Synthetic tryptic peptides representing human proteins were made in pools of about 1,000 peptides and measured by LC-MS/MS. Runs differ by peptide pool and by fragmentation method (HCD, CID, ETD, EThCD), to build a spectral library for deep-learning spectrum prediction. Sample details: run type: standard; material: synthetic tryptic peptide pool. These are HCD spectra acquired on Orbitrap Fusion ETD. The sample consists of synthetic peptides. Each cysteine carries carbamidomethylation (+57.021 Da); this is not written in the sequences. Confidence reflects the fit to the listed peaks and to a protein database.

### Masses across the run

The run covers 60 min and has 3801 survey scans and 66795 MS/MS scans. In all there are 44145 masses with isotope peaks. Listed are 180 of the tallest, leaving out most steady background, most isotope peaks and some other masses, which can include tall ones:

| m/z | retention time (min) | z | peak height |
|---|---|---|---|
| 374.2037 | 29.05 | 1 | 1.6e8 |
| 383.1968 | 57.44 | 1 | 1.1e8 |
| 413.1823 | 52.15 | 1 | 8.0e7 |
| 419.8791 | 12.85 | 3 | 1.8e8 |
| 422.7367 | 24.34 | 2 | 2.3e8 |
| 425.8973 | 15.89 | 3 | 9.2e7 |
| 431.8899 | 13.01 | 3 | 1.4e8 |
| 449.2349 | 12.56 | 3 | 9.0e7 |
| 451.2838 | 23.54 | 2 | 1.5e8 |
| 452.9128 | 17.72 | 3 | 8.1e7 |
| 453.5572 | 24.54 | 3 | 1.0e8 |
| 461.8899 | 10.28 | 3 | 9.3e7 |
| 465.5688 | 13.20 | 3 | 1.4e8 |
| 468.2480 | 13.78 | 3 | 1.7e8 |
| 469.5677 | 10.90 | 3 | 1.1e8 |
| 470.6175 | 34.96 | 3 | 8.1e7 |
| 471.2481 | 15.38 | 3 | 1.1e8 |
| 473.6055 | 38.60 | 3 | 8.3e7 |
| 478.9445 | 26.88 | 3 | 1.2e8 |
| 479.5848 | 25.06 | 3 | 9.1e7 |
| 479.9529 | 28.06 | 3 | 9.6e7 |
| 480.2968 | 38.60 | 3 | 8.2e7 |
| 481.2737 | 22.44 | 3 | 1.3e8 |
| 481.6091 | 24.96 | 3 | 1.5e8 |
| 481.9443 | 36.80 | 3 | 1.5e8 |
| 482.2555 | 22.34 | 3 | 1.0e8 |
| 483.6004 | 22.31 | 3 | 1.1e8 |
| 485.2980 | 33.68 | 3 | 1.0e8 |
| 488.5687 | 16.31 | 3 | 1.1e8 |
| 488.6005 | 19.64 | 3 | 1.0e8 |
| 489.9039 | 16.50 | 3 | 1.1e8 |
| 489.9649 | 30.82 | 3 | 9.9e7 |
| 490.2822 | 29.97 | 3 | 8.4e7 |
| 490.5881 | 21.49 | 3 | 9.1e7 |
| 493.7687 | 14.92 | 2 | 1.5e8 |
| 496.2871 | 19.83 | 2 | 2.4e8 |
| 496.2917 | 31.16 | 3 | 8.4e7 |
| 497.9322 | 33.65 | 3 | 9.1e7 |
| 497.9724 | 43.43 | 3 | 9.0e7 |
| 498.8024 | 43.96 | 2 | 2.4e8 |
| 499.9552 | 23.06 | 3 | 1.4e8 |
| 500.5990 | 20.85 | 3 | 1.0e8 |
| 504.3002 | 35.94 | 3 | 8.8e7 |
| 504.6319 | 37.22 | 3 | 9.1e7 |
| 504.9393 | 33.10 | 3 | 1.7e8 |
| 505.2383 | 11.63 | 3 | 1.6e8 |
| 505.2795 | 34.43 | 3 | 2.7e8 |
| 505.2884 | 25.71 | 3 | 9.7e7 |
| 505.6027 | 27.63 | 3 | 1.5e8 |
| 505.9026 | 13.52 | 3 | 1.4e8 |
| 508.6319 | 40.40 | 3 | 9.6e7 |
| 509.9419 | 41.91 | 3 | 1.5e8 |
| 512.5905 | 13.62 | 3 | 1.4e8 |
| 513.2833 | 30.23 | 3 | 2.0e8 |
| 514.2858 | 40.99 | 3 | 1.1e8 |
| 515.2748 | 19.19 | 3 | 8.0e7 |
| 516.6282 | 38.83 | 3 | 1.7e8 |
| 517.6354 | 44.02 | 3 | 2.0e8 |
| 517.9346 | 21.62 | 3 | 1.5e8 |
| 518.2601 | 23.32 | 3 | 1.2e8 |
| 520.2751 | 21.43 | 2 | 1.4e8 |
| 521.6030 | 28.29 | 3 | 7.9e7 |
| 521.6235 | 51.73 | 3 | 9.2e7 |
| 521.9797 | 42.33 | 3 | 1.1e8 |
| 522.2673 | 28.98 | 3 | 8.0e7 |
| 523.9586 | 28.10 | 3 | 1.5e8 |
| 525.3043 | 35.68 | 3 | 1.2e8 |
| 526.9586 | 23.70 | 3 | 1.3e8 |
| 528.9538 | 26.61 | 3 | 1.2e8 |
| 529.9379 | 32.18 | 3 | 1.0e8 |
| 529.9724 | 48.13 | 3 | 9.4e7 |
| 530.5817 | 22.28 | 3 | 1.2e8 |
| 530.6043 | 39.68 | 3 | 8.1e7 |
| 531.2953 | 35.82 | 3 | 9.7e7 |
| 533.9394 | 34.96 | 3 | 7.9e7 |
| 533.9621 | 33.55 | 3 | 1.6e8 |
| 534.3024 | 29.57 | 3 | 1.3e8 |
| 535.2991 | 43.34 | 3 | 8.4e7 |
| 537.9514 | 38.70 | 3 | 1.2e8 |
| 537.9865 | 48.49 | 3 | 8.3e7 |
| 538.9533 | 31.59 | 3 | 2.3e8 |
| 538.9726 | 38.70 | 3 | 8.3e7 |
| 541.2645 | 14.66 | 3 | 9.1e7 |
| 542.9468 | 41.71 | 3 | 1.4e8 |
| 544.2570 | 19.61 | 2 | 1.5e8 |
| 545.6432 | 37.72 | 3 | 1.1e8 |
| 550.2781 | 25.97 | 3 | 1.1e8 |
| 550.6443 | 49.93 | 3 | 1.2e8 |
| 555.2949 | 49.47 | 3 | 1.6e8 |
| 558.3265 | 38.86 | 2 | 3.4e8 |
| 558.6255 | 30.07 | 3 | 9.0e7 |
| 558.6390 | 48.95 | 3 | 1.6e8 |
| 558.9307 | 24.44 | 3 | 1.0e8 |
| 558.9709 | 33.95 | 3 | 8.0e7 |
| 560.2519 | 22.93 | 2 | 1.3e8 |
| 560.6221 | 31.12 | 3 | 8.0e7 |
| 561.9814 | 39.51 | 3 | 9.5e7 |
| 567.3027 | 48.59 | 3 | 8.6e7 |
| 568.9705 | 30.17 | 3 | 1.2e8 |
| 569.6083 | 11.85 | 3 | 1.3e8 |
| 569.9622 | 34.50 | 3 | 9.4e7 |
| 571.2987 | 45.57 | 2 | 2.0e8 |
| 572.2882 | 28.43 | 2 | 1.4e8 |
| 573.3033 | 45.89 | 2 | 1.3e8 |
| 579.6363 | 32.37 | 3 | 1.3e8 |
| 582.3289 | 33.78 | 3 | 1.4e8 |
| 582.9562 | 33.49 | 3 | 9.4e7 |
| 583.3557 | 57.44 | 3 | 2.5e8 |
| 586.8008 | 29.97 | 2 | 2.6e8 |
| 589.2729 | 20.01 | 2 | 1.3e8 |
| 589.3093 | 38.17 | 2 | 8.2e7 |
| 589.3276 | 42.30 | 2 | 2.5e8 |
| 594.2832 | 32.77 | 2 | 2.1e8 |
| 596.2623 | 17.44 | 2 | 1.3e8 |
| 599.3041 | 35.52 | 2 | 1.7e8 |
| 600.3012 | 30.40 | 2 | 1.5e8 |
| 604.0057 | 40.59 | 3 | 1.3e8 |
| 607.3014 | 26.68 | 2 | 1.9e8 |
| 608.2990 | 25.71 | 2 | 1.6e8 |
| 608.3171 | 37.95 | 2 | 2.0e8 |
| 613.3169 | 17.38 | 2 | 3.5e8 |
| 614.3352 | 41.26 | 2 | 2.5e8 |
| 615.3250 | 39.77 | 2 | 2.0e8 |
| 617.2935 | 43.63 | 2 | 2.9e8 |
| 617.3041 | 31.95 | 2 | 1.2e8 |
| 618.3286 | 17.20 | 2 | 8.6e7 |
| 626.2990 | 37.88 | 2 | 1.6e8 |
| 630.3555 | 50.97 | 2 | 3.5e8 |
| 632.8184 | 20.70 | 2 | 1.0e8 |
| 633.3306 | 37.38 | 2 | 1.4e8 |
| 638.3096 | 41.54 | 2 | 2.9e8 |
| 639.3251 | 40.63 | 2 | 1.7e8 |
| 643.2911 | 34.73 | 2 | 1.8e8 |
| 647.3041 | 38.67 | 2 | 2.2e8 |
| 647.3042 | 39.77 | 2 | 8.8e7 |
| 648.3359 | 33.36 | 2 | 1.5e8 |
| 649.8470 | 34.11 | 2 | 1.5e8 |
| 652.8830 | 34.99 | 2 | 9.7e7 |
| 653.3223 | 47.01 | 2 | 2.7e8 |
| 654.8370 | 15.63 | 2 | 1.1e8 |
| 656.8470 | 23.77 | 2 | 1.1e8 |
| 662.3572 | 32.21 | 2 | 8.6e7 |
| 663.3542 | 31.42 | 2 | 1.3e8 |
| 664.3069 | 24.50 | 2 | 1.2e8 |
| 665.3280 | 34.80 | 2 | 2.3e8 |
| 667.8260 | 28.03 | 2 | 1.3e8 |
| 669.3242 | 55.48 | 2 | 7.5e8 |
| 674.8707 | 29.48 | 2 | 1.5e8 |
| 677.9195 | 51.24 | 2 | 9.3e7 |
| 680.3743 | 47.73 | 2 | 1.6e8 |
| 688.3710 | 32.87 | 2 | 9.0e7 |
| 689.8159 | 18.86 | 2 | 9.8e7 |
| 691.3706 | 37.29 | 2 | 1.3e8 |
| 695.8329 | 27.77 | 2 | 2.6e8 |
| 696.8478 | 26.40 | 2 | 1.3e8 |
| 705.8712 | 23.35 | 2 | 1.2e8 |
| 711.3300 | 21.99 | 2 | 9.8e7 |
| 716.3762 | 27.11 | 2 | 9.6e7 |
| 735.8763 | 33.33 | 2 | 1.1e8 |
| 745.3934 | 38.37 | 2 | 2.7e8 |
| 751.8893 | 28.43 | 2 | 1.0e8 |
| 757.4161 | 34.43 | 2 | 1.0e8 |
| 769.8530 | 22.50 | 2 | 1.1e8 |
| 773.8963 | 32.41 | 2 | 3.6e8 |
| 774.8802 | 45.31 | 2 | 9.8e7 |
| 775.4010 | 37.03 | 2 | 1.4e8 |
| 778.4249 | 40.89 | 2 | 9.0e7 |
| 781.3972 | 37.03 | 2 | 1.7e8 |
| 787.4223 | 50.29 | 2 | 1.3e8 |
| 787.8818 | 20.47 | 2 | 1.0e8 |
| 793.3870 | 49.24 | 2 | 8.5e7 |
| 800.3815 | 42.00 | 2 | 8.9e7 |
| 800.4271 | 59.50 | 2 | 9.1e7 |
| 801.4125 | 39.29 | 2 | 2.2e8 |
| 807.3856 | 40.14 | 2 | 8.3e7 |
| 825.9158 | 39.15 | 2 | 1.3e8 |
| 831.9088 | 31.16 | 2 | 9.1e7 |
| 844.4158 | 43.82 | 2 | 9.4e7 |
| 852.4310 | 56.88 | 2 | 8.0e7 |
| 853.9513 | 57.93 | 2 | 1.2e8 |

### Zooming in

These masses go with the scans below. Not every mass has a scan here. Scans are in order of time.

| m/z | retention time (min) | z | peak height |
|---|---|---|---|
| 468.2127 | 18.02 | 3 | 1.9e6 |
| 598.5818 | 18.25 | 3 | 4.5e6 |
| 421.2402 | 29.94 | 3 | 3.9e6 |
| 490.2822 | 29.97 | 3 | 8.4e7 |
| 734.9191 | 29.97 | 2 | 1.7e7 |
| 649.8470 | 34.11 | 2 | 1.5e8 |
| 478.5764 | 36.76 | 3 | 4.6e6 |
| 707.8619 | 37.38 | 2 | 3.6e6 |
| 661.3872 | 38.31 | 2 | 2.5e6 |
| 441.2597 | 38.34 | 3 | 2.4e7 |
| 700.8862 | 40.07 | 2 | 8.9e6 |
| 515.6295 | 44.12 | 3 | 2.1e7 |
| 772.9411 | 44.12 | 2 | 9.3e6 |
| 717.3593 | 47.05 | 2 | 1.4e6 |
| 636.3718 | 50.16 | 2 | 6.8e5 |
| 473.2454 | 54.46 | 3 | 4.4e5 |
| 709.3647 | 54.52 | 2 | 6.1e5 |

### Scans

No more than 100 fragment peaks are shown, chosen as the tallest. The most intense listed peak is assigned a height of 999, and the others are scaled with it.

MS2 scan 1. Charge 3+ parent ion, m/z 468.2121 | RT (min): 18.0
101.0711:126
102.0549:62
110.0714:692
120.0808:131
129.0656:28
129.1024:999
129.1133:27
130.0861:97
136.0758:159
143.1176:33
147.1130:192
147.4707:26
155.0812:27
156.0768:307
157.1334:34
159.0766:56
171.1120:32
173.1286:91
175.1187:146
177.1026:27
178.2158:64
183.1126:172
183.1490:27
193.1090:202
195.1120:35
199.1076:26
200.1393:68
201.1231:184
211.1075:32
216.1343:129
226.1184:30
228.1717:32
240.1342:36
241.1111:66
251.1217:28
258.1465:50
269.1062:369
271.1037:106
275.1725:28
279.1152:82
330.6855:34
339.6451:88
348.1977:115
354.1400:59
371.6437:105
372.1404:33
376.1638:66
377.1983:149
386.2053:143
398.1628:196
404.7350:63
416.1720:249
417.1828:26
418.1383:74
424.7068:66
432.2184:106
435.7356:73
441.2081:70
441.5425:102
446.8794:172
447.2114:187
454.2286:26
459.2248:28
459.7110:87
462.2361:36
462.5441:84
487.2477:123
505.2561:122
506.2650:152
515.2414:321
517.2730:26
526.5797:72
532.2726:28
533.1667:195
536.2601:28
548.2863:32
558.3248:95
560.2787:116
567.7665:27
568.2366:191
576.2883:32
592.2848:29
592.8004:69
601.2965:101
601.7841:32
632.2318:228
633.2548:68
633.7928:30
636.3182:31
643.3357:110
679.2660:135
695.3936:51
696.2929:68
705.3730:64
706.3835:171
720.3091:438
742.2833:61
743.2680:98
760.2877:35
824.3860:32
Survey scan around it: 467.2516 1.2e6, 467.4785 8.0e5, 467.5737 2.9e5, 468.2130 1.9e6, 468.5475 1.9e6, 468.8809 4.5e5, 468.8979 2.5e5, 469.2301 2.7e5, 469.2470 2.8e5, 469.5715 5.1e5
Rank 1: HMFVKQVDM[Oxidation]DH, probability 99%
Identified fragments: 101.0711 is imm. Q, 110.0714 is imm. H, 120.0808 is imm. F, 156.0768 is y1, 241.1111 is a2, 269.1062 is b2, 271.1037 is y2, 354.1400 is y3-CH4SO, 371.6437 is y6-H2O 2+, 372.1404 is y6-NH3 2+, 377.1983 is b6-H2O 2+, 386.2053 is b6 2+, 398.1628 is b3-H2O, 416.1720 is b3, 417.1828 is b3 isotope, 418.1383 is y3, 435.7356 is b7 2+, 446.8794 is precursor-CH4SO 3+, 447.2114 is precursor-CH4SO 3+ isotope, 462.5441 is precursor-NH3 3+, 487.2477 is a4, 515.2414 is b4, 533.1667 is y4, 567.7665 is y9 2+, 568.2366 is y5-CH4SO, 632.2318 is y5, 643.3357 is b5, 696.2929 is y6-CH4SO, 742.2833 is y6-H2O, 743.2680 is y6-NH3, 760.2877 is y6, 824.3860 is y7-CH4SO

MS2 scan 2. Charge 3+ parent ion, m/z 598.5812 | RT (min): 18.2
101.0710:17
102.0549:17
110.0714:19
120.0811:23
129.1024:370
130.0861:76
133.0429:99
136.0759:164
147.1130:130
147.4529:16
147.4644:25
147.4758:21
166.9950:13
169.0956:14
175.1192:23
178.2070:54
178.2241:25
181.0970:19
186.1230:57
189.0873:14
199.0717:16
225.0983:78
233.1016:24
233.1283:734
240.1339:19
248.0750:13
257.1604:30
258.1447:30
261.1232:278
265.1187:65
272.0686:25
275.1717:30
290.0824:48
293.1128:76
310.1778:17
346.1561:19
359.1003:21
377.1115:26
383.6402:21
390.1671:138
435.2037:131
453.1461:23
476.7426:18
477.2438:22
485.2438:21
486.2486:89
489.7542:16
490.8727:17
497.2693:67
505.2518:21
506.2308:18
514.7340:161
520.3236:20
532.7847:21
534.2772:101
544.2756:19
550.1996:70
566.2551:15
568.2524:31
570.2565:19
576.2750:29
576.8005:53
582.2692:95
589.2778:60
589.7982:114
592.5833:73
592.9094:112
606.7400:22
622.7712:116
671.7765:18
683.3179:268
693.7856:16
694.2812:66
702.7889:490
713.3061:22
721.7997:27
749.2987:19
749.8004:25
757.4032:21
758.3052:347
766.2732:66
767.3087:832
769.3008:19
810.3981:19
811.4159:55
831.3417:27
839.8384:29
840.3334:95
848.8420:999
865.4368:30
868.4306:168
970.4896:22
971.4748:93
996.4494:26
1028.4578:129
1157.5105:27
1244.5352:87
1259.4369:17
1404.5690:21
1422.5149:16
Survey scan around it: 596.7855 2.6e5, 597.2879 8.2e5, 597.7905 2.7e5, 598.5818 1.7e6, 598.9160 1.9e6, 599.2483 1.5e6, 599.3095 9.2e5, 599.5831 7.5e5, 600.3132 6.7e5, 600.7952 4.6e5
Rank 1: PYECSECGKTFCQK, probability 99%
Identified fragments: 101.0710 is imm. Q, 102.0549 is imm. E, 120.0811 is imm. F, 129.1024 is y1-H2O, 130.0861 is y1-NH3, 133.0429 is imm. C(cam), 136.0759 is imm. Y, 147.1130 is y1, 186.1230 is GK internal, 233.1283 is a2, 257.1604 is y2-H2O, 258.1447 is y2-NH3, 261.1232 is b2, 265.1187 is YE-CO internal, 272.0686 is EC-H2O internal, 275.1717 is y2, 290.0824 is EC internal, 293.1128 is YE internal, 346.1561 is CGK internal, 359.1003 is ECS-H2O internal, 377.1115 is ECS internal, 390.1671 is b3, 435.2037 is y3, 453.1461 is YEC internal, 506.2308 is y8-NH3 2+, 514.7340 is y8 2+, 550.1996 is b4, 570.2565 is y9-H2O 2+, 582.2692 is y4, 592.5833 is precursor-H2O 3+, 592.9094 is precursor-NH3 3+, 606.7400 is b10 2+, 622.7712 is y10 2+, 683.3179 is y5, 693.7856 is y11-H2O 2+, 694.2812 is y11-NH3 2+, 702.7889 is y11 2+, 758.3052 is y12-H2O 2+, 766.2732 is b6, 767.3087 is y12 2+, 811.4159 is y6, 839.8384 is y13-H2O 2+, 840.3334 is y13-NH3 2+, 848.8420 is y13 2+, 868.4306 is y7, 1028.4578 is y8, 1157.5105 is y9, 1244.5352 is y10, 1404.5690 is y11

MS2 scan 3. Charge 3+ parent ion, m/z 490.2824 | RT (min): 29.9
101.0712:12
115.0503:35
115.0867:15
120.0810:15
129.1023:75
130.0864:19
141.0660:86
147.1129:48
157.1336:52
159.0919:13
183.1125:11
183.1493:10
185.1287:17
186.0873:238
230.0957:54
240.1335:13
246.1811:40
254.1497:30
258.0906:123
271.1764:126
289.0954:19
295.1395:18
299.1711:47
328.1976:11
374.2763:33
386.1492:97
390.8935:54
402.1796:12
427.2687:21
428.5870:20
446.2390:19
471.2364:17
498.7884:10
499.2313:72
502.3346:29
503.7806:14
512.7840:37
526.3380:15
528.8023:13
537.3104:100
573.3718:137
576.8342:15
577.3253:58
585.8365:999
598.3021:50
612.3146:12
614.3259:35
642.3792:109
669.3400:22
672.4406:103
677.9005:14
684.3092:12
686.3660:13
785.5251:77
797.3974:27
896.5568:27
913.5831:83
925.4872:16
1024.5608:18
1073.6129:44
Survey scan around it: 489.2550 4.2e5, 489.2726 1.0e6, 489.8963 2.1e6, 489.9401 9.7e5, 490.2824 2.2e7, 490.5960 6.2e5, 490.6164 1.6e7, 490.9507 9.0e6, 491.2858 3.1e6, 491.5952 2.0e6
Rank 1: GGALPCQLVAQKVK, probability 99%
Identified fragments: 101.0712 is imm. Q, 115.0503 is b2, 129.1023 is y1-H2O, 130.0864 is y1-NH3, 147.1129 is y1, 157.1336 is AL-CO internal, 185.1287 is AL internal, 186.0873 is b3, 230.0957 is PC-CO internal, 246.1811 is y2, 258.0906 is PC internal, 271.1764 is a4, 289.0954 is CQ internal, 299.1711 is b4, 328.1976 is AQK internal, 374.2763 is y3, 386.1492 is PCQ internal, 402.1796 is CQL internal, 427.2687 is VAQK internal, 428.5870 is y11 3+, 499.2313 is LPCQ internal, 502.3346 is y4, 528.8023 is y9-NH3 2+, 537.3104 is y9 2+, 573.3718 is y5, 577.3253 is y10-NH3 2+, 585.8365 is y10 2+, 598.3021 is PCQLV internal, 642.3792 is y11 2+, 669.3400 is PCQLVA internal, 672.4406 is y6, 677.9005 is y12 2+, 684.3092 is b7, 785.5251 is y7, 797.3974 is b8, 896.5568 is y8-NH3, 913.5831 is y8, 1073.6129 is y9

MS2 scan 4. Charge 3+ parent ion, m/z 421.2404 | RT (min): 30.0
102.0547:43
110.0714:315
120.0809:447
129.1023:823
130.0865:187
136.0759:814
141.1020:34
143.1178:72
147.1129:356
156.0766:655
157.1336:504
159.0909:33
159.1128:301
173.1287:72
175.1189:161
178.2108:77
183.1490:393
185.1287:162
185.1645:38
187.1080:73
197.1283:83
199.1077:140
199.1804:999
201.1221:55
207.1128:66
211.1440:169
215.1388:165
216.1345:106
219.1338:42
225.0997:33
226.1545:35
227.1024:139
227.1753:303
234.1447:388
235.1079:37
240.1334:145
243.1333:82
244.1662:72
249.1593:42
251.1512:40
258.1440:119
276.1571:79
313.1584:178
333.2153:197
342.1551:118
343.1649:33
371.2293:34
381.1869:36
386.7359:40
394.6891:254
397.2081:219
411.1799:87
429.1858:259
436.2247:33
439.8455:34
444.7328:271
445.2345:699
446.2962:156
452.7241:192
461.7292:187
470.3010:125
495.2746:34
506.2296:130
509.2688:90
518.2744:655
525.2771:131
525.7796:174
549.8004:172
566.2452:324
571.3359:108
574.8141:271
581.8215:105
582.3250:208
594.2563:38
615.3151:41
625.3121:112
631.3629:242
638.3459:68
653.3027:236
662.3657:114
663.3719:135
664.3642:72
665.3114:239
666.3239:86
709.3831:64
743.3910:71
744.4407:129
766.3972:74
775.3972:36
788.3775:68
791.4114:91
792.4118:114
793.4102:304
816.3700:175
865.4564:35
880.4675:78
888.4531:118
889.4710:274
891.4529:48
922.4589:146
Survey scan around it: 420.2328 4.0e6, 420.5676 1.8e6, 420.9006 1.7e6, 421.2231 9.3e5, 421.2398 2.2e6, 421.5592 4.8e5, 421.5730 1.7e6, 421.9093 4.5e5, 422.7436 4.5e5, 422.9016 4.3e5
Rank 1: LLLEKVHSWH, probability 99%
Identified fragments: 102.0547 is imm. E, 110.0714 is imm. H, 156.0766 is y1, 159.0909 is imm. W, 199.1804 is a2, 227.1753 is b2, 342.1551 is y2, 343.1649 is y2 isotope, 371.2293 is LEK internal, 397.2081 is y6 2+, 411.1799 is y3-H2O, 429.1858 is y3, 452.7241 is y7-H2O 2+, 461.7292 is y7 2+, 470.3010 is LEKV internal, 509.2688 is y8-H2O 2+, 518.2744 is y8 2+, 566.2452 is y4, 574.8141 is y9 2+, 631.3629 is precursor 2+, 665.3114 is y5, 666.3239 is y5 isotope, 775.3972 is y6-H2O, 793.4102 is y6, 922.4589 is y7

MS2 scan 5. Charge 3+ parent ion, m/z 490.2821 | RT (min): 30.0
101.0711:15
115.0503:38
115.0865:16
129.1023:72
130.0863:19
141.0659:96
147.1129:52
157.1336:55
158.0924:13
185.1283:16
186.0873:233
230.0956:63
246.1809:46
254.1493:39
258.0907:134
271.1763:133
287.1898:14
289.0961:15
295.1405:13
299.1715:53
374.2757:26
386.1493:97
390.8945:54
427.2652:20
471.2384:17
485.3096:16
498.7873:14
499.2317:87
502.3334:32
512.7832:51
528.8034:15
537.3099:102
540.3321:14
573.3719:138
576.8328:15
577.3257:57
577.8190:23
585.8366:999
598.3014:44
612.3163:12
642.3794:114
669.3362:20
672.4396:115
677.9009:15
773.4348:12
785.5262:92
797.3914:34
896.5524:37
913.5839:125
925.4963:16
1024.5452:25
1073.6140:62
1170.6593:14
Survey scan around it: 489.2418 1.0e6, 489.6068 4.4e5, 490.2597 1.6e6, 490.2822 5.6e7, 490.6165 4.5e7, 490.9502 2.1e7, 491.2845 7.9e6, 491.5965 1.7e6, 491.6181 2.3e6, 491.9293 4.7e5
Same precursor as scan 3 and at about the same time. Shared peaks include scan 3's y6, y7, y8, y9, y9 2+, y10 2+, y11 2+ and y12 2+.
Rank 1: GGALPCQLVAQKVK, probability 99%
Identified fragments: 101.0711 is imm. Q, 115.0503 is b2, 129.1023 is y1-H2O, 130.0863 is y1-NH3, 147.1129 is y1, 157.1336 is AL-CO internal, 158.0924 is a3, 185.1283 is AL internal, 186.0873 is b3, 230.0956 is PC-CO internal, 246.1809 is y2, 258.0907 is PC internal, 271.1763 is a4, 287.1898 is y5 2+, 289.0961 is CQ internal, 299.1715 is b4, 374.2757 is y3, 386.1493 is PCQ internal, 427.2652 is VAQK internal, 485.3096 is y4-NH3, 499.2317 is LPCQ internal, 502.3334 is y4, 537.3099 is y9 2+, 573.3719 is y5, 577.3257 is y10-NH3 2+, 577.8190 is y10-NH3 2+ isotope, 585.8366 is y10 2+, 598.3014 is PCQLV internal, 642.3794 is y11 2+, 669.3362 is PCQLVA internal, 672.4396 is y6, 677.9009 is y12 2+, 785.5262 is y7, 797.3914 is b8, 896.5524 is y8-NH3, 913.5839 is y8, 1073.6140 is y9, 1170.6593 is y10

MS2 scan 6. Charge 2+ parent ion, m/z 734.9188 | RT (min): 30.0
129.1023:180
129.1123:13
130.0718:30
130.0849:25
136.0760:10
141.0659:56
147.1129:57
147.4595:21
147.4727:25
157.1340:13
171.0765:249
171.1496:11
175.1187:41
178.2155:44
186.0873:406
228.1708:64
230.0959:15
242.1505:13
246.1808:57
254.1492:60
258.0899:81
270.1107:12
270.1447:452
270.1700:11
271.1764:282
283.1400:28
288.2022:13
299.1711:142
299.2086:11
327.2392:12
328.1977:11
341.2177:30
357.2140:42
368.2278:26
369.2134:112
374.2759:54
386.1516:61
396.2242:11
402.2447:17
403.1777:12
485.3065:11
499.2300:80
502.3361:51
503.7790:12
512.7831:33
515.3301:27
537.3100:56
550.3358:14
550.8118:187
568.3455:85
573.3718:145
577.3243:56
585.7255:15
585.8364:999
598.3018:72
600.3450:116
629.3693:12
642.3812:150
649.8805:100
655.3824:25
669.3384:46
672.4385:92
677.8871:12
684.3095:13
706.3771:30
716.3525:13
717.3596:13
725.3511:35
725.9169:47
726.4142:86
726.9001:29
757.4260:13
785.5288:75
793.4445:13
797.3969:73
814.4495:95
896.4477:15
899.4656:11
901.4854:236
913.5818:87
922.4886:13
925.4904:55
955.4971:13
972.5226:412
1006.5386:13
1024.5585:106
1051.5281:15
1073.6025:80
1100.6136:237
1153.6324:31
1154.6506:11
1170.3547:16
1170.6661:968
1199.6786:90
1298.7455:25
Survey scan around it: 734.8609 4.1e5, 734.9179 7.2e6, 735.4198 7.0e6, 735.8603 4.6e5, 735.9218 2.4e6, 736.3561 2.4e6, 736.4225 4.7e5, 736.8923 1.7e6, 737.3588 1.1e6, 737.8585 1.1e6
Same neutral mass as scan 5, in a different charge state and at about the same time. Shared peaks include scan 5's y5, y6, y7, y8, y9 2+, y10, y10 2+ and y11 2+.
Rank 1: GGALPCQLVAQKVK, probability 99%
Identified fragments: 129.1023 is y1-H2O, 130.0849 is y1-NH3, 147.1129 is y1, 186.0873 is b3, 228.1708 is y2-H2O, 230.0959 is PC-CO internal, 242.1505 is QL internal, 246.1808 is y2, 258.0899 is PC internal, 271.1764 is a4, 299.1711 is b4, 328.1977 is AQK internal, 341.2177 is QLV internal, 368.2278 is a5, 374.2759 is y3, 386.1516 is PCQ internal, 396.2242 is b5, 485.3065 is y4-NH3, 499.2300 is LPCQ internal, 502.3361 is y4, 537.3100 is y9 2+, 573.3718 is y5, 577.3243 is y10-NH3 2+, 585.8364 is y10 2+, 598.3018 is PCQLV internal, 642.3812 is y11 2+, 669.3384 is PCQLVA internal, 672.4385 is y6, 684.3095 is b7, 725.9169 is precursor-H2O 2+, 785.5288 is y7, 797.3969 is b8, 913.5818 is y8, 1153.6324 is y10-NH3, 1154.6506 is y10-NH3 isotope, 1170.6661 is y10

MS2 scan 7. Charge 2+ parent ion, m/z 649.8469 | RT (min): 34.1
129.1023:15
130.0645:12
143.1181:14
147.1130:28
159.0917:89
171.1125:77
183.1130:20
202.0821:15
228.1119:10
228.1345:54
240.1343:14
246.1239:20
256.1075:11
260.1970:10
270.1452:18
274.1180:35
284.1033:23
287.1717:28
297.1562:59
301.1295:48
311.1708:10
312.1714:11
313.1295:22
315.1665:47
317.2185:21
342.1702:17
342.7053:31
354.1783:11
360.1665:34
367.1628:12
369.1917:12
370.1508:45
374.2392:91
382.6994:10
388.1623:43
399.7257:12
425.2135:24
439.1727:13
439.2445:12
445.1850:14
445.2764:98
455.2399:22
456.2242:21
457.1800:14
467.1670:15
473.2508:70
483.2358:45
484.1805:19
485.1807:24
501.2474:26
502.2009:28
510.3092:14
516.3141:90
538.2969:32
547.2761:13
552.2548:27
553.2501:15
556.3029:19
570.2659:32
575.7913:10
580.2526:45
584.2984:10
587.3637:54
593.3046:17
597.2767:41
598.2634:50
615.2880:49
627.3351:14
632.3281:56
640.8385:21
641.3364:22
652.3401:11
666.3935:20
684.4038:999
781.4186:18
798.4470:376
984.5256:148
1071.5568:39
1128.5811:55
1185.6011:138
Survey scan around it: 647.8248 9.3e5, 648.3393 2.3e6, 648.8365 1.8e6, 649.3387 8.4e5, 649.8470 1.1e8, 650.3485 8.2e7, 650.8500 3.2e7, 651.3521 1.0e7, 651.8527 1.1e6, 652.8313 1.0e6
Rank 1: IGGSWNPAAAGGLK, probability 99%
Identified fragments: 129.1023 is y1-H2O, 143.1181 is a2, 147.1130 is y1, 159.0917 is imm. W, 171.1125 is b2, 202.0821 is GGS internal, 228.1345 is b3, 240.1343 is PAA internal, 246.1239 is SW-CO internal, 256.1075 is SW-H2O internal, 260.1970 is y2, 274.1180 is SW internal, 287.1717 is a4, 297.1562 is b4-H2O, 301.1295 is WN internal, 311.1708 is PAAA internal, 315.1665 is b4, 317.2185 is y3, 342.7053 is y8 2+, 354.1783 is NPAA internal, 370.1508 is SWN-H2O internal, 374.2392 is y4, 388.1623 is SWN internal, 399.7257 is y9 2+, 425.2135 is PAAAGG internal, 445.1850 is GSWN internal, 445.2764 is y5, 473.2508 is a5, 483.2358 is b5-H2O, 501.2474 is b5, 516.3141 is y6, 584.2984 is y13-H2O 2+, 593.3046 is y13 2+, 597.2767 is b6-H2O, 598.2634 is b6-NH3, 615.2880 is b6, 640.8385 is precursor-H2O 2+, 641.3364 is precursor-NH3 2+, 684.4038 is y8, 781.4186 is y9-NH3, 798.4470 is y9, 984.5256 is y10, 1071.5568 is y11, 1128.5811 is y12, 1185.6011 is y13

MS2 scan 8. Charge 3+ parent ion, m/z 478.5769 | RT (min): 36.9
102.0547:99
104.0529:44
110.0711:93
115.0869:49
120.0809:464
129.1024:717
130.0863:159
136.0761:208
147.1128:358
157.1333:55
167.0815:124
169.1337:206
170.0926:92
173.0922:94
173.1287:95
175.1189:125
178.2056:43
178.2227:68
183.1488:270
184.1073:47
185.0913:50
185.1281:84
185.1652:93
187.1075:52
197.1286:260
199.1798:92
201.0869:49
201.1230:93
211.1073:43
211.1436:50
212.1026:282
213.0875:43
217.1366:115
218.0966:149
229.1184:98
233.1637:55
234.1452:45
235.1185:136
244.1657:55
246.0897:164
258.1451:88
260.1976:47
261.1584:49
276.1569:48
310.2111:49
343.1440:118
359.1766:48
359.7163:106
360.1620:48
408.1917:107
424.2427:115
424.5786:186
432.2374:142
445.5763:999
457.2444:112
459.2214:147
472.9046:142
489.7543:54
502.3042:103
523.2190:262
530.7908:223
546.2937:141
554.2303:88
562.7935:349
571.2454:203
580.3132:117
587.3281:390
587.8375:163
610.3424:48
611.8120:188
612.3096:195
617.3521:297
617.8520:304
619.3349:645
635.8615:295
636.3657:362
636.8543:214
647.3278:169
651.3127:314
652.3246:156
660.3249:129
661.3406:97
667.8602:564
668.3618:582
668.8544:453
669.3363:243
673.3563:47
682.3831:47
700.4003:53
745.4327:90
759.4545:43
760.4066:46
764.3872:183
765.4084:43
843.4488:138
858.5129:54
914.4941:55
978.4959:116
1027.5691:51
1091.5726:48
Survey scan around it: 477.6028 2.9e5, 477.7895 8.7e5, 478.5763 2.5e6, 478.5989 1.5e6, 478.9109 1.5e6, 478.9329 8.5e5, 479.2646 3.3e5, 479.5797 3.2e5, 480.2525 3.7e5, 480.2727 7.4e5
Rank 1: PNMLDVLKDM[Oxidation]NK, probability 99%
Identified fragments: 104.0529 is imm. M, 129.1024 is y1-H2O, 130.0863 is y1-NH3, 147.1128 is y1, 184.1073 is a2, 212.1026 is b2, 261.1584 is y2, 343.1440 is b3, 359.1766 is NML internal, 360.1620 is MLD internal, 408.1917 is y3, 432.2374 is y7 2+, 457.2444 is precursor-CH4SO 3+, 459.2214 is y4-CH4SO, 472.9046 is precursor-NH3 3+, 489.7543 is y8 2+, 523.2190 is y4, 546.2937 is y9 2+, 554.2303 is b5-NH3, 611.8120 is y10 2+, 612.3096 is y10 2+ isotope, 651.3127 is y5, 652.3246 is y5 isotope, 660.3249 is y11-NH3 2+, 700.4003 is y6-CH4SO, 914.4941 is y8-CH4SO, 978.4959 is y8, 1027.5691 is y9-CH4SO, 1091.5726 is y9

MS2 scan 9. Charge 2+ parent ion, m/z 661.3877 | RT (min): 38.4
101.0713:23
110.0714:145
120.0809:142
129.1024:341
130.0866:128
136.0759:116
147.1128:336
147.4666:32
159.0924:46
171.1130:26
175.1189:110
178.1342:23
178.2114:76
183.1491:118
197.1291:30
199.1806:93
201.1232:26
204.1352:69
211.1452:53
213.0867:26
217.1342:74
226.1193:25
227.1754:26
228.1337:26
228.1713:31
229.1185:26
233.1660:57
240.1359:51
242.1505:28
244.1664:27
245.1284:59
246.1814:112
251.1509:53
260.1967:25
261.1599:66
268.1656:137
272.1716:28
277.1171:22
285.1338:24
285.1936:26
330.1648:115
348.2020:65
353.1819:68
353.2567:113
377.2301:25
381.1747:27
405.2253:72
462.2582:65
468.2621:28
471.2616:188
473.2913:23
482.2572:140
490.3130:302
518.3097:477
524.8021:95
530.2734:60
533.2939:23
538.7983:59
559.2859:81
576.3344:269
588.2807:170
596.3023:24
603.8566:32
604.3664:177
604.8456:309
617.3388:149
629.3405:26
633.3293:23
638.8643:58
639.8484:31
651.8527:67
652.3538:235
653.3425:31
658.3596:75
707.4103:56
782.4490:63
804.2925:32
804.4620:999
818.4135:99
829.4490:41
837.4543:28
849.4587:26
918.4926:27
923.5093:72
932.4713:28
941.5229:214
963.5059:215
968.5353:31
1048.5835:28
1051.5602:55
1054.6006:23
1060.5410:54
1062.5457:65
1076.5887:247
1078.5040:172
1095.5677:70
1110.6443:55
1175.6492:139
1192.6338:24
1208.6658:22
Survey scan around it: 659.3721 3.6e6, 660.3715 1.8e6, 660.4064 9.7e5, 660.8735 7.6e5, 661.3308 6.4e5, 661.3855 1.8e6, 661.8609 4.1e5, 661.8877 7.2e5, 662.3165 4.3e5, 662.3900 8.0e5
Rank 1: LGPLHPSFNLVK, probability 99%
Identified fragments: 110.0714 is imm. H, 120.0809 is imm. F, 129.1024 is y1-H2O, 130.0866 is y1-NH3, 147.1128 is y1, 171.1130 is b2, 183.1491 is PL-CO internal, 211.1452 is PL internal, 228.1337 is NL internal, 228.1713 is y2-H2O, 246.1814 is y2, 251.1509 is LH internal, 268.1656 is b3, 348.2020 is PLH internal, 405.2253 is GPLH internal, 462.2582 is y8-H2O 2+, 471.2616 is y8 2+, 482.2572 is b9 2+, 490.3130 is a5, 518.3097 is b5, 538.7983 is b10 2+, 559.2859 is PSFNL internal, 576.3344 is y10 2+, 604.8456 is y11 2+, 658.3596 is PSFNLV internal, 707.4103 is y6, 804.4620 is y7, 849.4587 is b8, 923.5093 is y8-H2O, 941.5229 is y8, 963.5059 is b9, 1048.5835 is a10, 1054.6006 is y9, 1076.5887 is b10, 1175.6492 is b11, 1208.6658 is y11

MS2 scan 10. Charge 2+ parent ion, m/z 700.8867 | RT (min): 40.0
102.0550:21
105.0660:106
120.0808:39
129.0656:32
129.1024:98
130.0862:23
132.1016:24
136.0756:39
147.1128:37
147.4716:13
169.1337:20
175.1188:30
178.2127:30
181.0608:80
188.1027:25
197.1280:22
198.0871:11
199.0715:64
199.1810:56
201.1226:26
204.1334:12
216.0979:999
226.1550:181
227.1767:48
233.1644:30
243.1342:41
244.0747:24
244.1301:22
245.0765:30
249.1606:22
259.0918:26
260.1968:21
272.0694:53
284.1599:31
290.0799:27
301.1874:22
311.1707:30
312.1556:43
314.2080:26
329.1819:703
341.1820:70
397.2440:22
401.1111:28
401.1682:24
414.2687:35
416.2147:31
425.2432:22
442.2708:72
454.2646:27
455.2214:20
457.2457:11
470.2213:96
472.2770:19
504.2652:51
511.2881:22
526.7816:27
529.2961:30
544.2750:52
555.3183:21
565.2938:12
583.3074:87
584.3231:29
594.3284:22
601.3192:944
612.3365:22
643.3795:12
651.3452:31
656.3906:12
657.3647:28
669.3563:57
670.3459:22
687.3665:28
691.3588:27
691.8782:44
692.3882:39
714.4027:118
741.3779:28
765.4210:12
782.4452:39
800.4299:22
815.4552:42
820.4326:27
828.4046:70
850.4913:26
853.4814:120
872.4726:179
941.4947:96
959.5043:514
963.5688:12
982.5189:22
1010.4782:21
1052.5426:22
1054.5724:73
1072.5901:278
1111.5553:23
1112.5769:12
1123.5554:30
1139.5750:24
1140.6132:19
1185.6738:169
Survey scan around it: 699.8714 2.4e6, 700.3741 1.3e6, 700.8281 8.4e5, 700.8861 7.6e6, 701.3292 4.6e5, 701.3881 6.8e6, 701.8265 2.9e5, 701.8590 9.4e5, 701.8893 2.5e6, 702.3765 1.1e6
Rank 1: SQLLSGTLPKDEL, probability 50% / SQILSGTLPKDEL, probability 50%
Mass alone cannot separate the I and L versions.
Identified fragments for the leading candidate: 102.0550 is imm. E, 132.1016 is y1, 188.1027 is a2, 198.0871 is b2-H2O, 199.0715 is b2-NH3, 199.1810 is LL-CO internal, 201.1226 is LS internal, 216.0979 is b2, 226.1550 is PK internal, 227.1767 is LL internal, 243.1342 is y2-H2O, 244.1301 is KD internal, 245.0765 is DE internal, 301.1874 is a3, 311.1707 is b3-H2O, 312.1556 is b3-NH3, 314.2080 is LLS internal, 329.1819 is b3, 341.1820 is PKD internal, 414.2687 is a4, 425.2432 is b4-NH3, 442.2708 is b4, 454.2646 is LPKD internal, 470.2213 is PKDE internal, 504.2652 is y4, 511.2881 is b5-H2O, 529.2961 is b5, 583.3074 is y5-H2O, 601.3192 is y5, 657.3647 is y12 2+, 669.3563 is b7-H2O, 670.3459 is b7-NH3, 687.3665 is b7, 691.8782 is precursor-H2O 2+, 692.3882 is precursor-H2O 2+ isotope, 714.4027 is y6, 782.4452 is b8-H2O, 815.4552 is y7, 872.4726 is y8, 941.4947 is y9-H2O, 959.5043 is y9, 1054.5724 is y10-H2O, 1072.5901 is y10, 1140.6132 is b11, 1185.6738 is y11

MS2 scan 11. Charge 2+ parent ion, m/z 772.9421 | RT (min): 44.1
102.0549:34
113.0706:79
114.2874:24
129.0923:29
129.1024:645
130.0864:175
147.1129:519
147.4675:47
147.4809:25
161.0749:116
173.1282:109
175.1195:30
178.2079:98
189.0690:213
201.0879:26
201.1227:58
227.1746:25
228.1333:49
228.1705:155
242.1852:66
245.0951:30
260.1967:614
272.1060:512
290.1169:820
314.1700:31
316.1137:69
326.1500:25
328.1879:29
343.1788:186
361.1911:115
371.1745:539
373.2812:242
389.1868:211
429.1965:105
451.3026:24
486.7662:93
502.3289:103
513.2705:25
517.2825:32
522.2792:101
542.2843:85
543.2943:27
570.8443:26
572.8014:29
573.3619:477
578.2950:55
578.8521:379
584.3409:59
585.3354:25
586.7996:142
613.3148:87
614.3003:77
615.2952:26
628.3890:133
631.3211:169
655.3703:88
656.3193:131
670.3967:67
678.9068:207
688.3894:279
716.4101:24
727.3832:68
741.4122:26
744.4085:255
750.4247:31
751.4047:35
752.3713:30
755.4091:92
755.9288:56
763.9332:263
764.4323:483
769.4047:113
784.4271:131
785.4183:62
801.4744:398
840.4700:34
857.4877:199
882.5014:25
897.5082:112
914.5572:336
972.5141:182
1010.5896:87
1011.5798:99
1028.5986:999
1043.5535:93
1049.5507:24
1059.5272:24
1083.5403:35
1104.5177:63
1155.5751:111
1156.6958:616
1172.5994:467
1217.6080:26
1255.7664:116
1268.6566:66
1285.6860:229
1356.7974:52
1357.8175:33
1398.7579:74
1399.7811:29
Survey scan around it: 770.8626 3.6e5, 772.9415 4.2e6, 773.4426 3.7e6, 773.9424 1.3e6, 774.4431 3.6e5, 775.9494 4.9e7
Rank 1: GMTVKNLIDAEIIK, probability 99%
Identified fragments: 102.0549 is imm. E, 129.1024 is y1-H2O, 130.0864 is y1-NH3, 147.1129 is y1, 161.0749 is a2, 173.1282 is TV-CO internal, 189.0690 is b2, 201.0879 is AE internal, 201.1227 is TV internal, 227.1746 is LI internal, 228.1333 is NL internal, 228.1705 is VK internal, 242.1852 is y2-H2O, 260.1967 is y2, 272.1060 is b3-H2O, 290.1169 is b3, 314.1700 is AEI internal, 316.1137 is DAE internal, 361.1911 is a4, 371.1745 is b4-H2O, 373.2812 is y3, 389.1868 is b4, 429.1965 is IDAE internal, 486.7662 is b9 2+, 502.3289 is y4, 513.2705 is b10-H2O 2+, 517.2825 is b5, 522.2792 is b10 2+, 573.3619 is y5, 578.2950 is b11-NH3 2+, 578.8521 is y10 2+, 586.7996 is b11 2+, 613.3148 is b6-H2O, 614.3003 is b6-NH3, 615.2952 is b6-NH3 isotope, 628.3890 is y11 2+, 631.3211 is b6, 678.9068 is y12 2+, 688.3894 is y6, 716.4101 is a7, 727.3832 is b7-NH3, 744.4085 is b7, 763.9332 is precursor-H2O 2+, 764.4323 is precursor-NH3 2+, 801.4744 is y7, 840.4700 is b8-NH3, 857.4877 is b8, 914.5572 is y8, 972.5141 is b9, 1010.5896 is y9-H2O, 1011.5798 is y9-NH3, 1028.5986 is y9, 1043.5535 is b10, 1155.5751 is b11-NH3, 1156.6958 is y10, 1172.5994 is b11, 1255.7664 is y11, 1268.6566 is b12-NH3, 1285.6860 is b12, 1356.7974 is y12, 1357.8175 is y12 isotope, 1398.7579 is b13, 1399.7811 is b13 isotope

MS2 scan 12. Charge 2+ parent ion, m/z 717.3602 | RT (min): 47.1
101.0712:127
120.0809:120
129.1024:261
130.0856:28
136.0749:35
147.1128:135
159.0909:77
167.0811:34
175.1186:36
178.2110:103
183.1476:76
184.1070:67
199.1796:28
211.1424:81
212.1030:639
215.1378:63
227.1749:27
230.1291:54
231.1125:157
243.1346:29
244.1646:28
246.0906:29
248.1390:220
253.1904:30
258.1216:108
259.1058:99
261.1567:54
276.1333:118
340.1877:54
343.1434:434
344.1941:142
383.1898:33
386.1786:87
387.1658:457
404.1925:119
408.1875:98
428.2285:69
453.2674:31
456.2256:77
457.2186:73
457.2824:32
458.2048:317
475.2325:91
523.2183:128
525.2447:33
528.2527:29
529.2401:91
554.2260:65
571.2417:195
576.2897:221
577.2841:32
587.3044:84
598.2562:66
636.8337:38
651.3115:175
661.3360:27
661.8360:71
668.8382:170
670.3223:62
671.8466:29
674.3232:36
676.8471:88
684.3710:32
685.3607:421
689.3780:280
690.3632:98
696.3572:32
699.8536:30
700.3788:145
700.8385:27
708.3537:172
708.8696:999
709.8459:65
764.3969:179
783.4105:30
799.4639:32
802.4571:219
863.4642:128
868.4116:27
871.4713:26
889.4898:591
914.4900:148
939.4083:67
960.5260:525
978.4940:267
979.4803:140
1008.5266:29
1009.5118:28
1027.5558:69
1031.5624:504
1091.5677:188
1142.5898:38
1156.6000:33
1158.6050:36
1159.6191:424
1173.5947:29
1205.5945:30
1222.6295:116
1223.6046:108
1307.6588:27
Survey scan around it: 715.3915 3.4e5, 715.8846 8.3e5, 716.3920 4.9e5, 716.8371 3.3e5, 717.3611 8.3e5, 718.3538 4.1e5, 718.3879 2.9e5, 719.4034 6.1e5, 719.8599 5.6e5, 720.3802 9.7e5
The same neutral mass as scan 8, in a different charge state, but 10 min later. Shared peaks include scan 8's b3, y1, y2, y3, y4, y5, y8 and y9.
Rank 1: PNMLDVLKDM[Oxidation]NK, probability 99%
Identified fragments: 129.1024 is y1-H2O, 130.0856 is y1-NH3, 147.1128 is y1, 184.1070 is a2, 212.1030 is b2, 261.1567 is y2, 343.1434 is b3, 344.1941 is y3-CH4SO, 408.1875 is y3, 428.2285 is a4, 456.2256 is b4, 523.2183 is y4, 554.2260 is b5-NH3, 571.2417 is b5, 636.8337 is y11-CH4SO 2+, 651.3115 is y5, 668.8382 is y11 2+, 670.3223 is b6, 685.3607 is precursor-CH4SO 2+, 708.3537 is precursor-H2O 2+, 764.3969 is y6, 783.4105 is b7, 799.4639 is y7-CH4SO, 863.4642 is y7, 914.4900 is y8-CH4SO, 978.4940 is y8, 1008.5266 is b9-H2O, 1009.5118 is b9-NH3, 1091.5677 is y9, 1158.6050 is y10-CH4SO, 1205.5945 is y10-NH3, 1222.6295 is y10, 1223.6046 is b11-CH4SO

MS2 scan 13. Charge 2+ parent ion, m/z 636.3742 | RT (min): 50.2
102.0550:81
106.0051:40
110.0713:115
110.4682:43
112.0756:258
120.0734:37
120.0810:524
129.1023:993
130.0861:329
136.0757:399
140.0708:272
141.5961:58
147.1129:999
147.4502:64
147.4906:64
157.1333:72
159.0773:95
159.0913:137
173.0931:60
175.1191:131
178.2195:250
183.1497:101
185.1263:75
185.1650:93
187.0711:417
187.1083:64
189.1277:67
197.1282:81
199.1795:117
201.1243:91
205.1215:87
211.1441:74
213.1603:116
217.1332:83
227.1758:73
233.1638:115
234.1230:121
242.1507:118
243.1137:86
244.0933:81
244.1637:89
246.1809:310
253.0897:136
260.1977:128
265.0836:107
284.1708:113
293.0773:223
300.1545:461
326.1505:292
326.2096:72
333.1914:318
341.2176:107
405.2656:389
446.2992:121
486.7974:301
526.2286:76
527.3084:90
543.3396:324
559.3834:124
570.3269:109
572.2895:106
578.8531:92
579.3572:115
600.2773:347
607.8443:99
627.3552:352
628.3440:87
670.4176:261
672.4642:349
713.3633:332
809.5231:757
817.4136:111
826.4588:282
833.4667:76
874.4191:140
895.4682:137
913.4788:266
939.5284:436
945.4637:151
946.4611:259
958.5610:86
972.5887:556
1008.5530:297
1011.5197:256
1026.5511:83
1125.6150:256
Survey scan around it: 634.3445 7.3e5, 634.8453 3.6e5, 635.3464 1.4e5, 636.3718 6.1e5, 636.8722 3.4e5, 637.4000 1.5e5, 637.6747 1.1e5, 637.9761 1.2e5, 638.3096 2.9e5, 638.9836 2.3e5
Rank 1: DALYHLLSIVK, probability 99%
Identified fragments: 110.0713 is imm. H, 129.1023 is y1-H2O, 130.0861 is y1-NH3, 136.0757 is imm. Y, 147.1129 is y1, 157.1333 is AL-CO internal, 159.0773 is a2, 185.1263 is AL internal, 185.1650 is IV-CO internal, 187.0711 is b2, 199.1795 is LL-CO internal, 201.1243 is LS internal, 213.1603 is IV internal, 227.1758 is LL internal, 246.1809 is y2, 300.1545 is b3, 405.2656 is y7 2+, 446.2992 is y4, 486.7974 is y8 2+, 543.3396 is y9 2+, 559.3834 is y5, 572.2895 is a5, 578.8531 is y10 2+, 579.3572 is y10 2+ isotope, 600.2773 is b5, 672.4642 is y6, 713.3633 is b6, 809.5231 is y7, 895.4682 is b8-H2O, 913.4788 is b8, 972.5887 is y8, 1008.5530 is b9-H2O, 1026.5511 is b9

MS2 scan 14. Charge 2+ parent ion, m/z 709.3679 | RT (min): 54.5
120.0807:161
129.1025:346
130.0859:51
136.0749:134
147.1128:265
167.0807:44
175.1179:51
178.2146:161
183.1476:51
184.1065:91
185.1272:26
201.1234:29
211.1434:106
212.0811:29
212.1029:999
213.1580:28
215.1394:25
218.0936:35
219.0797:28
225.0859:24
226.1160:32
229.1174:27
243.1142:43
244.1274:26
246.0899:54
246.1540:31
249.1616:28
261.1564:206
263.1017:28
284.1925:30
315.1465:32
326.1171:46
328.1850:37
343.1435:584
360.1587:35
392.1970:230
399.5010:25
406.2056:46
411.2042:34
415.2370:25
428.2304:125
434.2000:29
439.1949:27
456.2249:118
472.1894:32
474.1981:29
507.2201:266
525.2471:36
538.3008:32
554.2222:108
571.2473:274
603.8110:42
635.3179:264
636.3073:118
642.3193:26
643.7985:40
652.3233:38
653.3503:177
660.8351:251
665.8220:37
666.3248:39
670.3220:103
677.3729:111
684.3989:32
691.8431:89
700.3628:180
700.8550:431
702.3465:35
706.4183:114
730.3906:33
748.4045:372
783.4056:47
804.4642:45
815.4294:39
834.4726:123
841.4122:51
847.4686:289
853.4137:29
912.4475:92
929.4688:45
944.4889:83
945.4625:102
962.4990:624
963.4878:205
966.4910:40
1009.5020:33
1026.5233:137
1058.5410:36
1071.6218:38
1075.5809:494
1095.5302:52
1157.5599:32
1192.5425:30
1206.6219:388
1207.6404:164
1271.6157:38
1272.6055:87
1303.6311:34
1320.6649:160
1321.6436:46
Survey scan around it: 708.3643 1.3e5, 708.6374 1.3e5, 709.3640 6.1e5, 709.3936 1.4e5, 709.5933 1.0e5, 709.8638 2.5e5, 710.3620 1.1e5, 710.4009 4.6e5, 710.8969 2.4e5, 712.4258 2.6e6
Compared with scan 12, the neutral mass is about 15.98 Da lighter. Shared peaks include scan 12's b2, b3, b4, b5, b6, b7, y1 and y2. Shifted by that mass: that scan's y3 to 392.1970, y5 to 635.3179, y6 to 748.4045, y7 to 847.4686, y8 to 962.4990.
Rank 1: PNMLDVLKDMNK, probability 90%
Identified fragments: 129.1025 is y1-H2O, 130.0859 is y1-NH3, 147.1128 is y1, 184.1065 is a2, 201.1234 is LD-CO internal, 212.1029 is b2, 213.1580 is VL internal, 218.0936 is NM-CO internal, 229.1174 is LD internal, 244.1274 is y2-NH3, 246.0899 is NM internal, 261.1564 is y2, 315.1465 is a3, 326.1171 is b3-NH3, 328.1850 is LDV internal, 343.1435 is b3, 360.1587 is MLD internal, 392.1970 is y3, 415.2370 is y7-H2O 2+, 428.2304 is a4, 439.1949 is b4-NH3, 456.2249 is b4, 474.1981 is NMLD internal, 507.2201 is y4, 538.3008 is y9 2+, 554.2222 is b5-NH3, 571.2473 is b5, 603.8110 is y10 2+, 635.3179 is y5, 636.3073 is b11 2+, 642.3193 is a6, 660.8351 is y11 2+, 670.3220 is b6, 700.3628 is precursor-H2O 2+, 700.8550 is precursor-NH3 2+, 730.3906 is y6-H2O, 748.4045 is y6, 783.4056 is b7, 847.4686 is y7, 944.4889 is y8-H2O, 945.4625 is y8-NH3, 962.4990 is y8, 963.4878 is y8 isotope, 1009.5020 is b9-NH3, 1026.5233 is b9, 1058.5410 is y9-NH3, 1075.5809 is y9, 1157.5599 is b10, 1206.6219 is y10, 1207.6404 is y10 isotope, 1271.6157 is b11, 1303.6311 is y11-NH3, 1320.6649 is y11

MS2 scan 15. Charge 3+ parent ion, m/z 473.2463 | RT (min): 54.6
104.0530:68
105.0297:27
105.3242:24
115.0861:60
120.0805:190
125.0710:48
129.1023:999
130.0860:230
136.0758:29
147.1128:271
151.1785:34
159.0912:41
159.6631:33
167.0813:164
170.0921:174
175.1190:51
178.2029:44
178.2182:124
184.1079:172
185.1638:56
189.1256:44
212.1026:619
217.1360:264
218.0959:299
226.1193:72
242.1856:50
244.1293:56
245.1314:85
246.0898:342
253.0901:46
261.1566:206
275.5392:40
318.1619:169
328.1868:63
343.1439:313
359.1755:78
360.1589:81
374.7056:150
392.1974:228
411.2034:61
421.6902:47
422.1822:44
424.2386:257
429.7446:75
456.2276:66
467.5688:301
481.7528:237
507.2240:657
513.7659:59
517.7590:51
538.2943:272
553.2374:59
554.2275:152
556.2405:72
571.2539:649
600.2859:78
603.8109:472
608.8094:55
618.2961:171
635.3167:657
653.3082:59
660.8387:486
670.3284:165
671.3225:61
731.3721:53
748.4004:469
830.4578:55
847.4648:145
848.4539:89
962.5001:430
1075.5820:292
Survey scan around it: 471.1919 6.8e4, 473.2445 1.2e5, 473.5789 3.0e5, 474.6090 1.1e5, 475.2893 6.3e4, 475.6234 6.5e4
Same neutral mass as scan 14, in a different charge state and at about the same time. Recurring here: that scan's y5, y6, y7, y8, y9, y9 2+, y10 2+ and y11 2+.
Rank 1: PNMLDVLKDMNK, probability 99%
Identified fragments: 104.0530 is imm. M, 129.1023 is y1-H2O, 130.0860 is y1-NH3, 147.1128 is y1, 184.1079 is a2, 212.1026 is b2, 217.1360 is ML-CO internal, 218.0959 is NM-CO internal, 242.1856 is LK internal, 244.1293 is y2-NH3, 245.1314 is ML internal, 246.0898 is NM internal, 261.1566 is y2, 318.1619 is y5 2+, 328.1868 is LDV internal, 343.1439 is b3, 359.1755 is NML internal, 360.1589 is MLD internal, 374.7056 is y6 2+, 392.1974 is y3, 424.2386 is y7 2+, 456.2276 is b4, 467.5688 is precursor-NH3 3+, 481.7528 is y8 2+, 507.2240 is y4, 513.7659 is b9 2+, 538.2943 is y9 2+, 553.2374 is b5-H2O, 554.2275 is b5-NH3, 571.2539 is b5, 603.8109 is y10 2+, 618.2961 is y5-NH3, 635.3167 is y5, 660.8387 is y11 2+, 670.3284 is b6, 671.3225 is b6 isotope, 731.3721 is y6-NH3, 748.4004 is y6, 847.4648 is y7, 848.4539 is y7 isotope, 962.5001 is y8, 1075.5820 is y9

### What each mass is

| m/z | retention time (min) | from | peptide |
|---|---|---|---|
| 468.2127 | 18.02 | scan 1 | HMFVKQVDM[Oxidation]DH |
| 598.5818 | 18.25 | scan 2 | PYECSECGKTFCQK |
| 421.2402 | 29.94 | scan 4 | LLLEKVHSWH |
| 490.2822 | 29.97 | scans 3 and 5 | GGALPCQLVAQKVK |
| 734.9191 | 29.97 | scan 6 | GGALPCQLVAQKVK |
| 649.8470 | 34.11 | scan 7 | IGGSWNPAAAGGLK |
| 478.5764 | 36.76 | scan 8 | PNMLDVLKDM[Oxidation]NK |
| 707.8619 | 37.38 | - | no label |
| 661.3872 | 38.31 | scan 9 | LGPLHPSFNLVK |
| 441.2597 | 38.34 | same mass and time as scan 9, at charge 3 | LGPLHPSFNLVK |
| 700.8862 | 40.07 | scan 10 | SQLLSGTLPKDEL (I or L uncertain) |
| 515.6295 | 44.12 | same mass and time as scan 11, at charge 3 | GMTVKNLIDAEIIK |
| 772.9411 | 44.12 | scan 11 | GMTVKNLIDAEIIK |
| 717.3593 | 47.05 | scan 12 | PNMLDVLKDM[Oxidation]NK |
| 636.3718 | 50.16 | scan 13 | DALYHLLSIVK |
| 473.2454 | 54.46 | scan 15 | PNMLDVLKDMNK |
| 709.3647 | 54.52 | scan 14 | PNMLDVLKDMNK |